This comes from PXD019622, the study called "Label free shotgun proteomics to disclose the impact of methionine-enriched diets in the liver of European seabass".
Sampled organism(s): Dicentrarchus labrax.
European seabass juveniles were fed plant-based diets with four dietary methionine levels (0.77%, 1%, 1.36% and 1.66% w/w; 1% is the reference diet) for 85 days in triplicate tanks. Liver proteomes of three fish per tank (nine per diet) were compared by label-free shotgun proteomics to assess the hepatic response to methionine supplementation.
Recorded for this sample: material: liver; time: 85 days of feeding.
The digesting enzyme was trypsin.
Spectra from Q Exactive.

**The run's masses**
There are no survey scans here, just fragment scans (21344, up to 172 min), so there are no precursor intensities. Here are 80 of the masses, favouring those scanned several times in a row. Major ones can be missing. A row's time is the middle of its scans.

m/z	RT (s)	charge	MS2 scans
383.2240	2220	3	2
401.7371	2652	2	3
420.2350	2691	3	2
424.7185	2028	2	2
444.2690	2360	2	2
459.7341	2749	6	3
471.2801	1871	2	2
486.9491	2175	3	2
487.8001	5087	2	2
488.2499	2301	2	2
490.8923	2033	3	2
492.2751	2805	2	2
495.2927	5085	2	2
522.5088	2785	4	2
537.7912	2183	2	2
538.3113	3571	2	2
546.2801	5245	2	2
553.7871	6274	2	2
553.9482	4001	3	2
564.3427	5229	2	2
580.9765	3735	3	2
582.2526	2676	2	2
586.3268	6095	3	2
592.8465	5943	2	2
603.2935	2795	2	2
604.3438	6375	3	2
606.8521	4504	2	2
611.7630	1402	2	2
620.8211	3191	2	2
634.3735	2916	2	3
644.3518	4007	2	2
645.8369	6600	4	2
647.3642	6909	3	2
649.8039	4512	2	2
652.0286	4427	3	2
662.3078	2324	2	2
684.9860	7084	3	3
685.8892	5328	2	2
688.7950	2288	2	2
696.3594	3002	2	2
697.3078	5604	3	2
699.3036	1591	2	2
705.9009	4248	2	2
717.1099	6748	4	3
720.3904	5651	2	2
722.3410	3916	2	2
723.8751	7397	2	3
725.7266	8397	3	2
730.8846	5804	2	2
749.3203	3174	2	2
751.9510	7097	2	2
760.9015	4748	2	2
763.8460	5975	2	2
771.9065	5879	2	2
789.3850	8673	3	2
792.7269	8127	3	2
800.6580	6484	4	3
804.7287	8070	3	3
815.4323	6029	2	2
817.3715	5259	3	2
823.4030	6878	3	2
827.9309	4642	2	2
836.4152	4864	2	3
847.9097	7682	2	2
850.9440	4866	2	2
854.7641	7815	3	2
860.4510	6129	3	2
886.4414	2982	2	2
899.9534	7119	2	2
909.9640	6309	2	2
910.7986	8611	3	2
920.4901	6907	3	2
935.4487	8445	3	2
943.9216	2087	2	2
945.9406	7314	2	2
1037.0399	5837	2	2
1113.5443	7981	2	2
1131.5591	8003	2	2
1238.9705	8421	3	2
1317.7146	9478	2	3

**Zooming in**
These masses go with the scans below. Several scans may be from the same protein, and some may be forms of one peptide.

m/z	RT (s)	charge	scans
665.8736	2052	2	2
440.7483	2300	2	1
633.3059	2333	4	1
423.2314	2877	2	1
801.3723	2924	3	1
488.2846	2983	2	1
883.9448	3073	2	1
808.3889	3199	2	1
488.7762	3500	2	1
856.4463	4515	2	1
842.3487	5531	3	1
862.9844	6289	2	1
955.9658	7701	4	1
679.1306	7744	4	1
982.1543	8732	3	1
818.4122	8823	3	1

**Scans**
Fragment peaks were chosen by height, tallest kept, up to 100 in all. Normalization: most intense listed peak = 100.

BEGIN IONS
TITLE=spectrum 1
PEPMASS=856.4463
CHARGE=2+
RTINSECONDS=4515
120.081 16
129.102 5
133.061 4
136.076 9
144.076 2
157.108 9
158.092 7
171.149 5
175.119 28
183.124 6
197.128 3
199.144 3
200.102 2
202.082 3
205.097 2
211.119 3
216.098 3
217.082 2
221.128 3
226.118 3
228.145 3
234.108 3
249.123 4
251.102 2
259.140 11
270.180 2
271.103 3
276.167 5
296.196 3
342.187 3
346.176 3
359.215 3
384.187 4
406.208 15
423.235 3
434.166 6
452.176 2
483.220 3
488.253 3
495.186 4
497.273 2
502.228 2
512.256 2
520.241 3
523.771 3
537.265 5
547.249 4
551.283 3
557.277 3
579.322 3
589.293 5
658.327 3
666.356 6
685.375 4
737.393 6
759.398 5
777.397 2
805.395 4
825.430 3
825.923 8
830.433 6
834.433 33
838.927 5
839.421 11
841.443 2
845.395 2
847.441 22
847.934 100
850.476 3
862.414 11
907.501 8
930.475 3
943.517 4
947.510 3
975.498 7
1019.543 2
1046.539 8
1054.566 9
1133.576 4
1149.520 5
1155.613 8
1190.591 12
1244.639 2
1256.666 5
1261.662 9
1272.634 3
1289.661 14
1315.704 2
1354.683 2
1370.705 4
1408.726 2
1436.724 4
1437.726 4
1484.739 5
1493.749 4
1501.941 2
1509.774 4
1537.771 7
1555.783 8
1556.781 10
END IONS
Leading candidate: RANNTTFGLASGVFTR
Match confidence: 0.99
From: Aldehyde dehydrogenase 9 family, member A1a, tandem duplicate 2 (LOC127350611, A0A8P4JYZ5)
Ion assignments: precursor-17^2 = 847.934, y1 = 175.119, precursor-18^2 = 847.441, imm. F = 120.081, y3-17 = 406.208, b13 = 1289.661, b12 = 1190.591, y2-17 = 259.140, b8 = 862.414, y15 iso1 = 1556.781, a13 = 1261.662, y1-18 = 157.108, y10 = 1054.566, y9 = 907.501, b10 = 1046.539, y15 = 1555.783, y11 = 1155.613, b9 = 975.498, b15 = 1537.771, y1-17 = 158.092, y7 = 737.393, y6 = 666.356, y12 = 1256.666, y2 = 276.167, y14 = 1484.739, b14 iso1 = 1437.726, a15 = 1509.774, int(TF) = 249.123, b14 = 1436.724, b7 = 805.395, y13 = 1370.705, b11 = 1133.576, b10^2 = 523.771, b2-17 = 211.119, y3 = 423.235, int(NT) = 216.098, b6 = 658.327, b2 = 228.145, b13-17 = 1272.634, b9^2 = 488.253, y5 = 579.322, int(TF-28) = 221.128, b5 = 557.277, y8 = 850.476, b3 = 342.187, a9 = 947.510, b8-17 = 845.395, a7 = 777.397, a14 = 1408.726, int(FG) = 205.097

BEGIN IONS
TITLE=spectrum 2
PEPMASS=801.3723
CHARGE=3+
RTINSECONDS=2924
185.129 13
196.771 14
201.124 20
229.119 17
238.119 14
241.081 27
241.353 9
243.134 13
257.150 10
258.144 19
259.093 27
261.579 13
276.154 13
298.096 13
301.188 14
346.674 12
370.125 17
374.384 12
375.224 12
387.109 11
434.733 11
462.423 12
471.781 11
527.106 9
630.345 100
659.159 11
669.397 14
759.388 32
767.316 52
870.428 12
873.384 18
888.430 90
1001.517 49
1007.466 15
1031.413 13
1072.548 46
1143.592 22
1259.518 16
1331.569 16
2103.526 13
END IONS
Leading candidate: VEKEEEEEEQAAIEEPASVEK
Match confidence: 0.99
From: 'Keratin, type II cytoskeletal 8' (KRT8, E6ZFH1)
Ion assignments: y6 = 630.345, y8 = 888.430, y9 = 1001.517, y10 = 1072.548, y7 = 759.388, int(EE) = 259.093, int(EE-18) = 241.081, y11 = 1143.592, a2 = 201.124, y2-18 = 258.144, b7 = 873.384, b2 = 229.119, b10 = 1259.518, int(IE) = 243.134, int(AI) = 185.129, y2 = 276.154, y3 = 375.224, y8-18 = 870.428

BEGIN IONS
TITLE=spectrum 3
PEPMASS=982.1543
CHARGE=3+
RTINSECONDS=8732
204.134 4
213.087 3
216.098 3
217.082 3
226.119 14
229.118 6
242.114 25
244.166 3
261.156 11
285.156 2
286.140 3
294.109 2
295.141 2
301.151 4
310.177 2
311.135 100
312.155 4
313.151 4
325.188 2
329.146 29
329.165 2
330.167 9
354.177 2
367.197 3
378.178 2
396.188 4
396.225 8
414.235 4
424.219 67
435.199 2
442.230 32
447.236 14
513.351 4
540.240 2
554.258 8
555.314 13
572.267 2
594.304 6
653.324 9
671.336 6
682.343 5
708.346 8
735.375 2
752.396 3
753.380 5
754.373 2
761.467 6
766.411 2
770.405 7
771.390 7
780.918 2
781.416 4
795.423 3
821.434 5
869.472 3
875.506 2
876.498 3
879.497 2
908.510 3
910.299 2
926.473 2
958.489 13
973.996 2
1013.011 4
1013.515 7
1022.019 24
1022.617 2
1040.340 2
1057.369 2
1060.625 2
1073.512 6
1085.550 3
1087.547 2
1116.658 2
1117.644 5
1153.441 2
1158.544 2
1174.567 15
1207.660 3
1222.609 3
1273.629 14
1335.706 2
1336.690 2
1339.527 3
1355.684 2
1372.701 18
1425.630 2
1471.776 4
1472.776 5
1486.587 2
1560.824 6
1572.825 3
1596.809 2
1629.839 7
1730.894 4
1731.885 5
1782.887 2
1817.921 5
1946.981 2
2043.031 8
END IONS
Leading candidate: (ac)-AQSILDTMPGASTGTVVVTDHLNFWGGK
Match confidence: 0.99
From: Aldehyde dehydrogenase 9 family, member A1a, tandem duplicate 2 (LOC127350611, A0A8P4JYZ5)
Ion assignments: b3-18 = 311.135, b4-18 = 424.219, b4 = 442.230, b3 = 329.146, b2 = 242.114, y20^2 = 1022.019, y12 = 1372.701, y10 = 1174.567, y11 = 1273.629, y4 = 447.236, int(PGA) = 226.119, y8 = 958.489, b5 = 555.314, y3 = 261.156, int(LDT) = 330.167, y6 = 708.346, y20 = 2043.031, y15 = 1629.839, y20-17^2 = 1013.515, b7 = 771.390, y5 = 594.304, int(LD) = 229.118, y9 = 1073.512, y7 = 821.434, b7-18 = 753.380, y17 = 1817.921, y16 iso1 = 1731.885, y13 iso1 = 1472.776, y20-18^2 = 1013.011, int(LDT-18) = 312.155, y13 = 1471.776, a3 = 301.151, int(PGAS) = 313.151, a4 = 414.235, y2 = 204.134, y16 = 1730.894, y14 = 1572.825, int(QS) = 216.098, int(DT) = 217.082, y21^2 = 1087.547, y12-17 = 1355.684

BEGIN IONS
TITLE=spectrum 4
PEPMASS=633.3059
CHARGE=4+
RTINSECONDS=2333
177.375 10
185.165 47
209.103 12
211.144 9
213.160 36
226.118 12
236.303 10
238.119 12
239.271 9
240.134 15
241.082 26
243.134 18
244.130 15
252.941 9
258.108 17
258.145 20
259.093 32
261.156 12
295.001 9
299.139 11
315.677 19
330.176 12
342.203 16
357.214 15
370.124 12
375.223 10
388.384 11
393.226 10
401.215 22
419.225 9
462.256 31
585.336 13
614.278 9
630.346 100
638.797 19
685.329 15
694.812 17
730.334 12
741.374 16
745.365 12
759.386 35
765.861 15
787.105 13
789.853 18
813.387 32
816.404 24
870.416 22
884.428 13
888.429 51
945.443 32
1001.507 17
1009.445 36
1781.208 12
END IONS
Relative to scan 2, this peptide measures about 128.10 Da heavier. Recurring here: that scan's y3, y6, y7, y8 and y9. Moved by the same mass: scan 2's b2 to 357.214 (b3 here).
Leading candidate: KVEKEEEEEEQAAIEEPASVEK
Match confidence: 0.90
From: 'Keratin, type II cytoskeletal 8' (KRT8, E6ZFH1)
Ion assignments: y6 = 630.346, y8 = 888.429, y7 = 759.386, b14-17^2 = 813.387, y4 = 462.256, y8-18 = 870.416, y2-18 = 258.145, y6^2 = 315.677, y9 = 1001.507, y7-18 = 741.374, b3 = 357.214, y3 = 375.223, b2-17 = 211.144

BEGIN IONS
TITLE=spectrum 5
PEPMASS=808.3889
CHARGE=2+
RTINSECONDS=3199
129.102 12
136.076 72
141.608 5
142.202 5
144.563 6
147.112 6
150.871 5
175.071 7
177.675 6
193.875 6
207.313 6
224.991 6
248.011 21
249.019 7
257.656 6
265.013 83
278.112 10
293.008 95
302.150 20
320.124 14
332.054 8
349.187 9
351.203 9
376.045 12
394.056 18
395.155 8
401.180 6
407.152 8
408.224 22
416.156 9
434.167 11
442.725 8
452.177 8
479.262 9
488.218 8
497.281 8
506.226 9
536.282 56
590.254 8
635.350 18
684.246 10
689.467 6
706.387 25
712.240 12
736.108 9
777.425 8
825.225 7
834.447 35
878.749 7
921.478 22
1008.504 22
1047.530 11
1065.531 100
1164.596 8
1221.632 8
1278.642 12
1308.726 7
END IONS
Leading candidate: SSYGGVGSSGAAVGAGGFK
Match confidence: 0.99
From: 'Keratin, type II cytoskeletal 8' (KRT8, E6ZFH1)
Ion assignments: y13 = 1065.531, imm. Y = 136.076, y6 = 536.282, y10 = 834.447, y8 = 706.387, y12 = 1008.504, y4 = 408.224, y11 = 921.478, y7 = 635.350, b3-18 = 320.124, y16 = 1278.642, y1-18 = 129.102, y13-18 = 1047.530, b5-18 = 434.167, int(YGG) = 278.112, y5 = 479.262, y3 = 351.203, b7-18 = 590.254, y9 = 777.425, y15 = 1221.632, b4 = 395.155, b5 = 452.177, y14 = 1164.596, b2 = 175.071, y1 = 147.112

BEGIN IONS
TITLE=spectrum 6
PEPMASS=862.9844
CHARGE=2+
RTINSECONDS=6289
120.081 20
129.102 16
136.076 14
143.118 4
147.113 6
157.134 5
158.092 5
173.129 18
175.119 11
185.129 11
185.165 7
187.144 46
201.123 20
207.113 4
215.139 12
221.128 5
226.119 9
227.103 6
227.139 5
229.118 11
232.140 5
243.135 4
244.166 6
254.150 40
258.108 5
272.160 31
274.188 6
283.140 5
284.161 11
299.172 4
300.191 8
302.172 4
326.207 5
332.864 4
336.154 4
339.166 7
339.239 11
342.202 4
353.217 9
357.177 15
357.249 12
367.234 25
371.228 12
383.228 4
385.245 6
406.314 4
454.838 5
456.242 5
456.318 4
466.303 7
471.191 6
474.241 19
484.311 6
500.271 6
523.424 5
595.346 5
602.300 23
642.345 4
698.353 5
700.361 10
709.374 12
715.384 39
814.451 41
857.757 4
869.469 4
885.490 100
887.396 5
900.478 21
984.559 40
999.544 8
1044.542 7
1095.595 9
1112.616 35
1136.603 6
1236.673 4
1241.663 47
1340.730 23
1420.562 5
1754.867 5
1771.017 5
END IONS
Leading candidate: LASIVEQVAVLQNQGR
Match confidence: 0.99
From: Delta-1-pyrroline-5-carboxylate synthase (LOC127350395, A0A8C4I922)
Ion assignments: y8 = 885.490, y11 = 1241.663, y7 = 814.451, b3-18 = 254.150, y9 = 984.559, y6 = 715.384, y10 = 1112.616, b3 = 272.160, b4-18 = 367.234, y5 = 602.300, y12 = 1340.730, int(SI) = 201.123, y4 = 474.241, int(SI-28) = 173.129, int(VEQ) = 357.177, int(ASIV) = 371.228, a4 = 357.249, y1 = 175.119, int(VE) = 229.118, b2 = 185.129, y10-17 = 1095.595, int(SIV) = 300.191, b5-18 = 466.303, int(VEQ-18) = 339.166, b5 = 484.311, b4 = 385.245, a3 = 244.166, y1-17 = 158.092, a2 = 157.134, b6-18 = 595.346, y2 = 232.140, int(EQ) = 258.108, int(VEQV) = 456.242, y6-17 = 698.353, int(QVA) = 299.172, int(IVE) = 342.202, a5 = 456.318

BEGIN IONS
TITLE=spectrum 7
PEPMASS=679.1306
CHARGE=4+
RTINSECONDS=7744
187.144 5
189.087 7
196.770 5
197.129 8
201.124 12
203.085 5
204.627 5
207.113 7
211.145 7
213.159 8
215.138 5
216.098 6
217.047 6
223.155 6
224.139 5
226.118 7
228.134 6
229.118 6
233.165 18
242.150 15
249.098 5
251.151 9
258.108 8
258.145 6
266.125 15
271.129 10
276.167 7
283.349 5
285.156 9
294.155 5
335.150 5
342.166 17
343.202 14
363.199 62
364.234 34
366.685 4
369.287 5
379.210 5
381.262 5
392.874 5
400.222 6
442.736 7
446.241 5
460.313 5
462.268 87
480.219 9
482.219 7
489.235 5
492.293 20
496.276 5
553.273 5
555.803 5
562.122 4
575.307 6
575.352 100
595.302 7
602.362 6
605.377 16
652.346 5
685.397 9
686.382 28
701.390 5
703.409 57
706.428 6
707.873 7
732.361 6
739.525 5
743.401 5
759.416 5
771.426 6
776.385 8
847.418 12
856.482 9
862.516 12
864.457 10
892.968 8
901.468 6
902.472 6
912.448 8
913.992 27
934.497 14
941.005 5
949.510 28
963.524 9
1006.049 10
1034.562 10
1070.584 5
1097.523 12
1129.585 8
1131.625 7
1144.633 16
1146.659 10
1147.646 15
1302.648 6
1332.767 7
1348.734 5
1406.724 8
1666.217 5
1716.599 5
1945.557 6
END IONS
Leading candidate: ILHQLTQEALSIHGVADAIQLVSTR
Match confidence: 0.99
From: Delta-1-pyrroline-5-carboxylate synthase (LOC127350395, A0A8C4I922)
Ion assignments: y5 = 575.352, y4 = 462.268, y3 = 363.199, y6 = 703.409, b3 = 364.234, b18^2 = 949.510, y6-17 = 686.382, b17^2 = 913.992, b4 = 492.293, b5 = 605.377, b10 = 1147.646, int(QL) = 242.150, int(HQ) = 266.125, y6-18^2 = 343.202, int(LS) = 201.124, b19^2 = 1006.049, b9 = 1034.562, y6-18 = 685.397, b16^2 = 856.482, int(LH) = 251.151, b8 = 963.524, int(LT-18) = 197.129, int(QE) = 258.108, int(LV) = 213.159, y2 = 276.167, int(ST) = 189.087, int(LH-28) = 223.155, b6 = 706.428, b14^2 = 771.426, int(GVA) = 228.134, int(LHQ) = 379.210, int(HGV) = 294.155, y13-18 = 1348.734, b18-17^2 = 941.005, int(LT) = 215.138, int(LT-28) = 187.144

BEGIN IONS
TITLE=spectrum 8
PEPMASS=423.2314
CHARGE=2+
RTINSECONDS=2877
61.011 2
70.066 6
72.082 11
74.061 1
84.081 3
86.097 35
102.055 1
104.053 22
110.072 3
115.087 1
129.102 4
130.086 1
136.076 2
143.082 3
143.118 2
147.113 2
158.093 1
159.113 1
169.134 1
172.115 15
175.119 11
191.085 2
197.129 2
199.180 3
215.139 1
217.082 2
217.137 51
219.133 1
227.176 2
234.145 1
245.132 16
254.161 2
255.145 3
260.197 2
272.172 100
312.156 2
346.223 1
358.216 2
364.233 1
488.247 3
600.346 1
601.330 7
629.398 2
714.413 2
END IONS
Leading candidate: MLLTDPR
Match confidence: 0.99
From: Flavin-containing monooxygenase (A0A8C4GFU2)
Ion assignments: y2 = 272.172, a2 = 217.137, imm. L/I = 86.097, imm. M = 104.053, b2 = 245.132, y1 = 175.119, y5 = 601.330, imm. P = 70.066, int(LL-28) = 199.180, y2-17 = 255.145, y4 = 488.247, int(LL) = 227.176, b3 = 358.216, y2-18 = 254.161, int(LT-18) = 197.129, y6 = 714.413, int(TD) = 217.082, int(LT) = 215.139, y1-17 = 158.093, imm. T = 74.061

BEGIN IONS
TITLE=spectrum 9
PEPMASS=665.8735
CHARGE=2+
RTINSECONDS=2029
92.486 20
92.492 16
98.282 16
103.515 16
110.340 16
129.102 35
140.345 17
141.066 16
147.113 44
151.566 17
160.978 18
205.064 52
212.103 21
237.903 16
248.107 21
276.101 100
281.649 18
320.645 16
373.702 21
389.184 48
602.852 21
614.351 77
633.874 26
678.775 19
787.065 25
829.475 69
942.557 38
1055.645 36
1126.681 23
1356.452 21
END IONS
Leading candidate: M(ox)GALISKPQLEK
Match confidence: 0.99
From: Aldehyde dehydrogenase 9 family, member A1a, tandem duplicate 2 (LOC127350611, A0A8P4JYZ5)
Ion assignments: b3 = 276.101, y5 = 614.351, y7 = 829.475, b2 = 205.064, b4 = 389.184, y1 = 147.113, y8 = 942.557, y9 = 1055.645, y1-18 = 129.102, precursor-64^2 = 633.874, y10 = 1126.681, b3-64 = 212.103, a3 = 248.107, b2-64 = 141.066

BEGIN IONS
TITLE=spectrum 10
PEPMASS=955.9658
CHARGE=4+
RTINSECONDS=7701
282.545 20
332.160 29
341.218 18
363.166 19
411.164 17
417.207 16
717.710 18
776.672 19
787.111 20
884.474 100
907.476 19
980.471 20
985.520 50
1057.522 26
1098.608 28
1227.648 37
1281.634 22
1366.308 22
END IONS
Leading candidate: SPFTADSHQNFAMSFQLVDVNTGVELTPHQTFVR
Match confidence: 0.60
From: Dolichyl-diphosphooligosaccharide--protein glycosyltransferase subunit 2 (rpn2, A0A8C4FDG4), if the peptide is right
Ion assignments: y7 = 884.474, y8 = 985.520, y10 = 1227.648, b3 = 332.160, y9 = 1098.608, int(SFQ) = 363.166, int(QLV) = 341.218, int(ADSH) = 411.164

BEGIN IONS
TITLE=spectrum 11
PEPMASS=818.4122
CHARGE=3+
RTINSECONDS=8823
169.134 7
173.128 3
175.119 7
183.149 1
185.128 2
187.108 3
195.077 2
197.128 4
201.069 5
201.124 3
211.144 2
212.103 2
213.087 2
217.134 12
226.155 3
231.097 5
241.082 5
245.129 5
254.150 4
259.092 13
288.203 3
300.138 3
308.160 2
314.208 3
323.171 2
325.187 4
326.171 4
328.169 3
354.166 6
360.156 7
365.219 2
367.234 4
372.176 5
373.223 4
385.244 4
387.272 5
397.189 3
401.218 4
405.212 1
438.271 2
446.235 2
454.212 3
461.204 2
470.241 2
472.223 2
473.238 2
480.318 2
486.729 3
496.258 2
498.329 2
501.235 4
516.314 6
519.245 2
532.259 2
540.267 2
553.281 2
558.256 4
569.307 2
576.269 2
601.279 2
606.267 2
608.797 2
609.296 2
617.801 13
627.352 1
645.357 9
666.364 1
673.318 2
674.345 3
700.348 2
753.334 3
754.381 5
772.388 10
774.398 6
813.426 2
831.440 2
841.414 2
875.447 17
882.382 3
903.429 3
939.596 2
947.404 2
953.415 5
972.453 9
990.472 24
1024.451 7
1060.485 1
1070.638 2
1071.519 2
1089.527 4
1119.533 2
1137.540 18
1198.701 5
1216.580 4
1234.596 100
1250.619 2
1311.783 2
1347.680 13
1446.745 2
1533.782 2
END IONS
Leading candidate: EEIFGPVM(ox)SVLPFDTEEEVIR isolated at M+1
Match confidence: 0.90
From: Aldehyde dehydrogenase 9 family, member A1a, tandem duplicate 2 (LOC127350611, A0A8P4JYZ5)
Ion assignments: y10 = 1234.596, y8 = 990.472, y9 = 1137.540, y7 = 875.447, b2 = 259.092, y11 = 1347.680, y10^2 = 617.801, int(PF-28) = 217.134, b7 = 772.388, y5 = 645.357, int(PV-28) = 169.134, int(PFD) = 360.156, y1 = 175.119, y6 = 774.398, b3-18 = 354.166, y4 = 516.314, a2 = 231.097, b7-18 = 754.381, int(PF) = 245.129, b2-18 = 241.082, y3 = 387.272, b3 = 372.176, b4-18 = 501.235, b5-18 = 558.256, y10-18 = 1216.580, int(PV) = 197.128, int(GPV) = 254.150, int(FGPV) = 401.218, y11^2 = 674.345, y2 = 288.203, int(SV) = 187.108, b5 = 576.269, y13 = 1533.782, y10-18^2 iso1 = 609.296, int(LP) = 211.144, y12 = 1446.745, int(PFDT) = 461.204, b4 = 519.245, y10-18^2 = 608.797, y9-18 = 1119.533, int(LPFD) = 473.238, b6 = 673.318, int(LP-28) = 183.149, y5-18 = 627.352

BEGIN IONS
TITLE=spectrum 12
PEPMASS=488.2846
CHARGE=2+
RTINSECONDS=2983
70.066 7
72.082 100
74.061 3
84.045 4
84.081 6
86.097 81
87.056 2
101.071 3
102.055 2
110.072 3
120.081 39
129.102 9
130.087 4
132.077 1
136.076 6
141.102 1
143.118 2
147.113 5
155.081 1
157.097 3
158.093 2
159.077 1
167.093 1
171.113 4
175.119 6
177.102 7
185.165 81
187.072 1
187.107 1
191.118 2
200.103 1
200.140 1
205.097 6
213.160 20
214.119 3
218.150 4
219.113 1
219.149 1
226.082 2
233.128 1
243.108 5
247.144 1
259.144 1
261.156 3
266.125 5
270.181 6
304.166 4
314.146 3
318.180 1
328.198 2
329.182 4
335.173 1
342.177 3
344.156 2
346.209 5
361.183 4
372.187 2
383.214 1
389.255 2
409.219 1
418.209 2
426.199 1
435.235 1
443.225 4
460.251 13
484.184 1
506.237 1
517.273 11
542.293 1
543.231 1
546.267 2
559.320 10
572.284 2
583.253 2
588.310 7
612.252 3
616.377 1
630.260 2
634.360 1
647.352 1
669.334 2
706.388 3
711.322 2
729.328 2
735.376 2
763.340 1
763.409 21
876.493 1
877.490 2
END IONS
Leading candidate: VLGFVNQAK
Match confidence: 0.99
From: Aldehyde dehydrogenase 9 family, member A1a, tandem duplicate 2 (LOC127350611, A0A8P4JYZ5)
Ion assignments: imm. V = 72.082, imm. L/I = 86.097, a2 = 185.165, imm. F = 120.081, y7 = 763.409, b2 = 213.160, y4 = 460.251, y5 = 559.320, y1-18 = 129.102, int(GF-28) = 177.102, imm. K-17 = 84.081, b3 = 270.181, int(GF) = 205.097, int(NQ) = 243.108, y3 = 346.209, y1 = 147.113, imm. Q-17 = 84.045, y3-17 = 329.182, y4-17 = 443.225, int(LG) = 171.113, y2 = 218.150, int(GFV) = 304.166, y1-17 = 130.087, y6 = 706.388, imm. Q = 101.071, int(NQA) = 314.146, int(VN) = 214.119, int(VNQ) = 342.177, int(GFVN) = 418.209, y3-18 = 328.198, imm. N = 87.056, int(LG-28) = 143.118, int(FV-28) = 219.149, y2-18 = 200.140, int(FV) = 247.144, y8 = 876.493, int(QA) = 200.103, y5-17 = 542.293, int(LGF) = 318.180

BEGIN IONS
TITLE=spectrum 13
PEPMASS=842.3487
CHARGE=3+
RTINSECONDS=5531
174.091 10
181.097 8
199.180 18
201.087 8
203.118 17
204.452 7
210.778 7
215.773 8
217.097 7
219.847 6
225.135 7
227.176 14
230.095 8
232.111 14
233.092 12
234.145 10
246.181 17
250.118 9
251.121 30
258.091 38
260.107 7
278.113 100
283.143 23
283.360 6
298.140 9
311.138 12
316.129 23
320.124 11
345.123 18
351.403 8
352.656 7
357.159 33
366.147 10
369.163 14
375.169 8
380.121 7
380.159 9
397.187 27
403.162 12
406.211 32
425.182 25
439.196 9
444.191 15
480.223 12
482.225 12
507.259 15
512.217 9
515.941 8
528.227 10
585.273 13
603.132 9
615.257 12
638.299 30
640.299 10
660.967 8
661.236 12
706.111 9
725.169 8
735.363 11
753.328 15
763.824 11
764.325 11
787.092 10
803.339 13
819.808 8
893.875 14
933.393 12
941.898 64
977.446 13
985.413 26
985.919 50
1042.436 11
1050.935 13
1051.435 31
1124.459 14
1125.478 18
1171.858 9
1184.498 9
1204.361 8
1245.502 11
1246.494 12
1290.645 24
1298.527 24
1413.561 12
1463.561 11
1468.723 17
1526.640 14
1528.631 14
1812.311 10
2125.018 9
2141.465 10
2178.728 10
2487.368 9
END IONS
Leading candidate: GGYFMSPC(cam)VLDNC(cam)RDDMTC(cam)VK
Match confidence: 0.99
From: Aldehyde dehydrogenase 9 family, member A1a, tandem duplicate 2 (LOC127350611, A0A8P4JYZ5)
Ion assignments: b3 = 278.113, y15^2 = 941.898, y16^2 iso1 = 985.919, int(PC(cam)V) = 357.159, y3 = 406.211, y17^2 iso1 = 1051.435, y5 = 638.299, a4 = 397.187, y16^2 = 985.413, b4 = 425.182, y10 = 1298.527, int(SPC(cam)) = 345.123, y2 = 246.181, y6 = 753.328, y4 = 507.259, int(SPC(cam)V) = 444.191, y12 = 1526.640, y18^2 = 1124.459, int(PC(cam)VLD) = 585.273, y17^2 = 1050.935, y5-17^2 = 311.138, y15-17^2 = 933.393, y11 = 1413.561, y12^2 iso1 = 764.325, y12^2 = 763.824, int(FMS) = 366.147, a3 = 250.118

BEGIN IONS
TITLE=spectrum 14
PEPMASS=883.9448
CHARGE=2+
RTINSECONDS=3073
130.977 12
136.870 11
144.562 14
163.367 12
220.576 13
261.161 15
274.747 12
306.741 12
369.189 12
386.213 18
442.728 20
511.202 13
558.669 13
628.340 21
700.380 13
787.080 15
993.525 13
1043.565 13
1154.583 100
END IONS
Leading candidate: LFSQHPTVNDELPNR
Match confidence: 0.90
From: Flavin-containing monooxygenase (A0A8C4GFU2)
Ion assignments: y10 = 1154.583, y5 = 628.340, y3 = 386.213, b2 = 261.161, y3-17 = 369.189

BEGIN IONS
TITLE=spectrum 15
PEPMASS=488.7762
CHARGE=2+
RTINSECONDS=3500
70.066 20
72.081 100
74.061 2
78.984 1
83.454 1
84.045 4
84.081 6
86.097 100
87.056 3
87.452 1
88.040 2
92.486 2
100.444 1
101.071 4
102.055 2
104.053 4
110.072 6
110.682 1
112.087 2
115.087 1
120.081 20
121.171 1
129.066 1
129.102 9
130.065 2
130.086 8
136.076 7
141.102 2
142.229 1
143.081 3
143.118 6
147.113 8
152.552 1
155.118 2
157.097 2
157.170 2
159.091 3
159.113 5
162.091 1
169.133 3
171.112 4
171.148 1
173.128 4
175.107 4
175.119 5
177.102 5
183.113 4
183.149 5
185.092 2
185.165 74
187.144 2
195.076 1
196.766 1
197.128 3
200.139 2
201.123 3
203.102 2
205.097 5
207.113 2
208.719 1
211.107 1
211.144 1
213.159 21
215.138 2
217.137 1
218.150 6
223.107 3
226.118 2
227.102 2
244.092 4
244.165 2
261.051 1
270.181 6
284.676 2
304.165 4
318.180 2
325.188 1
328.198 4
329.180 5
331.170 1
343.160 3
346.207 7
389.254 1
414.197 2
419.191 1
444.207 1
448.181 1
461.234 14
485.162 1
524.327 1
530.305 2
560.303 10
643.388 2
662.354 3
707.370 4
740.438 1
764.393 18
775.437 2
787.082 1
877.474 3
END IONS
Relative to scan 12, this peptide measures about 0.98 Da heavier. Recurring here: scan 12's b2, b3, y1, y2 and y3. Moved by the same mass: scan 12's y4 to 461.234, y5 to 560.303, y6 to 707.370, y7 to 764.393, y8 to 877.474.
Leading candidate: VLGFVN(deam)QAK
Match confidence: 0.99
From: Aldehyde dehydrogenase 9 family, member A1a, tandem duplicate 2 (LOC127350611, A0A8P4JYZ5)
Ion assignments: imm. L/I = 86.097, imm. V = 72.081, a2 = 185.165, b2 = 213.159, imm. F = 120.081, y7 = 764.393, y4 = 461.234, y5 = 560.303, y1-18 = 129.102, y1 = 147.113, y1-17 = 130.086, y3 = 346.207, y2 = 218.150, imm. K-17 = 84.081, int(LG-28) = 143.118, b3 = 270.181, y3-17 = 329.180, int(GF-28) = 177.102, int(GF) = 205.097, int(GFV) = 304.165, imm. Q-17 = 84.045, int(N(deam)Q) = 244.092, int(LG) = 171.112, y3-18 = 328.198, imm. Q = 101.071, y6 = 707.370, int(VN(deam)Q) = 343.160, y2-17 = 201.123, y8 = 877.474, y2-18 = 200.139, int(LGF) = 318.180, int(VN(deam)QA) = 414.197, int(GFVN(deam)) = 419.191, y4-17 = 444.207

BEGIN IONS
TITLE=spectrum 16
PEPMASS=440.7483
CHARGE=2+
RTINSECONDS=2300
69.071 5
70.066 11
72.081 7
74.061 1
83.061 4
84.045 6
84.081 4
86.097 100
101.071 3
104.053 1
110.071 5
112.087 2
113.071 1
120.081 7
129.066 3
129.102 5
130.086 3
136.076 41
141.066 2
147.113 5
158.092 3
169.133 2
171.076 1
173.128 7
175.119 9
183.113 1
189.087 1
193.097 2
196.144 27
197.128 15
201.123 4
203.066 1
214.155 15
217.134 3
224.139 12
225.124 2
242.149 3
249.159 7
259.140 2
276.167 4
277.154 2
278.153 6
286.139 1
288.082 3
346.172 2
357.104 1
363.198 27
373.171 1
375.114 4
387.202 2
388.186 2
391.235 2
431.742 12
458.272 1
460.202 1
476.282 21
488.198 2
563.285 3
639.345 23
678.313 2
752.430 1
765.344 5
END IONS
Leading candidate: QLYLSTR
Match confidence: 0.99
From: Flavin-containing monooxygenase (A0A8C4GFU2)
Ion assignments: imm. L/I = 86.097, imm. Y = 136.076, y3 = 363.198, y5 = 639.345, y4 = 476.282, a2 = 214.155, b2-18 = 224.139, precursor-18^2 = 431.742, y1 = 175.119, int(LY-28) = 249.159, imm. Q-17 = 84.045, y2 = 276.167, b2 = 242.149, a1 = 101.071, y1-17 = 158.092, b2-17 = 225.124, int(LY) = 277.154, b3-18 = 387.202, b3-17 = 388.186, y3-17 = 346.172, imm. R-17 = 112.087, y2-17 = 259.140, int(ST) = 189.087, y6 = 752.430, imm. T = 74.061, y4-18 = 458.272, int(ST-18) = 171.076
Probably mixed in: ISDGDLMK [z=2] - y1 = 147.113, b2 = 201.123, y2 = 278.153, b4 = 373.171, y3 = 391.235, b5 = 488.198, y5 = 563.285, y6 = 678.313, y7 = 765.344

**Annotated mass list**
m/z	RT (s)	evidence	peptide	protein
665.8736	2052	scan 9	M(ox)GALISKPQLEK	Aldehyde dehydrogenase 9 family, member A1a, tandem duplicate 2 (A0A8P4JYZ5)
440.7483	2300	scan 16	QLYLSTR	Flavin-containing monooxygenase (A0A8C4GFU2)
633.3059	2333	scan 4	KVEKEEEEEEQAAIEEPASVEK	KRT8
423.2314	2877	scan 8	MLLTDPR	Flavin-containing monooxygenase (A0A8C4GFU2)
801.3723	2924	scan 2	VEKEEEEEEQAAIEEPASVEK	KRT8
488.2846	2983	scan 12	VLGFVNQAK	Aldehyde dehydrogenase 9 family, member A1a, tandem duplicate 2 (A0A8P4JYZ5)
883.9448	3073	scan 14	LFSQHPTVNDELPNR	Flavin-containing monooxygenase (A0A8C4GFU2)
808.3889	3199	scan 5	SSYGGVGSSGAAVGAGGFK	KRT8
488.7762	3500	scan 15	VLGFVN(deam)QAK	Aldehyde dehydrogenase 9 family, member A1a, tandem duplicate 2 (A0A8P4JYZ5)
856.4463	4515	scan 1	RANNTTFGLASGVFTR	Aldehyde dehydrogenase 9 family, member A1a, tandem duplicate 2 (A0A8P4JYZ5)
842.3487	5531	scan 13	GGYFMSPC(cam)VLDNC(cam)RDDMTC(cam)VK	Aldehyde dehydrogenase 9 family, member A1a, tandem duplicate 2 (A0A8P4JYZ5)
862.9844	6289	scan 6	LASIVEQVAVLQNQGR	Delta-1-pyrroline-5-carboxylate synthase (A0A8C4I922)
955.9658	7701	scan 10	SPFTADSHQNFAMSFQLVDVNTGVELTPHQTFVR (uncertain)	rpn2, if the peptide is right
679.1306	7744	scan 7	ILHQLTQEALSIHGVADAIQLVSTR	Delta-1-pyrroline-5-carboxylate synthase (A0A8C4I922)
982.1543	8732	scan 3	(ac)-AQSILDTMPGASTGTVVVTDHLNFWGGK	Aldehyde dehydrogenase 9 family, member A1a, tandem duplicate 2 (A0A8P4JYZ5)
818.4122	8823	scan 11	EEIFGPVM(ox)SVLPFDTEEEVIR isolated at M+1	Aldehyde dehydrogenase 9 family, member A1a, tandem duplicate 2 (A0A8P4JYZ5)

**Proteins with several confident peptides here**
- Scans 1, 3, 9, 11, 12, 13 and 15: 6 peptides of Aldehyde dehydrogenase 9 family, member A1a, tandem duplicate 2 (LOC127350611, A0A8P4JYZ5). These scans cover residues 43-70, 379-399 and 421-478 of its 546 residues.
- Scans 2, 4 and 5: 3 peptides of 'Keratin, type II cytoskeletal 8' (KRT8, E6ZFH1). These scans cover residues 48-66 and 520-541 of its 557 residues.
- Scans 6 and 7: 2 peptides of Delta-1-pyrroline-5-carboxylate synthase (LOC127350395, A0A8C4I922). These scans cover residues 74-89 and 496-520 of its 776 residues.
- Scans 8, 14 and 16: 3 peptides of Flavin-containing monooxygenase (A0A8C4GFU2). These scans cover residues 218-224, 285-299 and 460-466 of its 556 residues.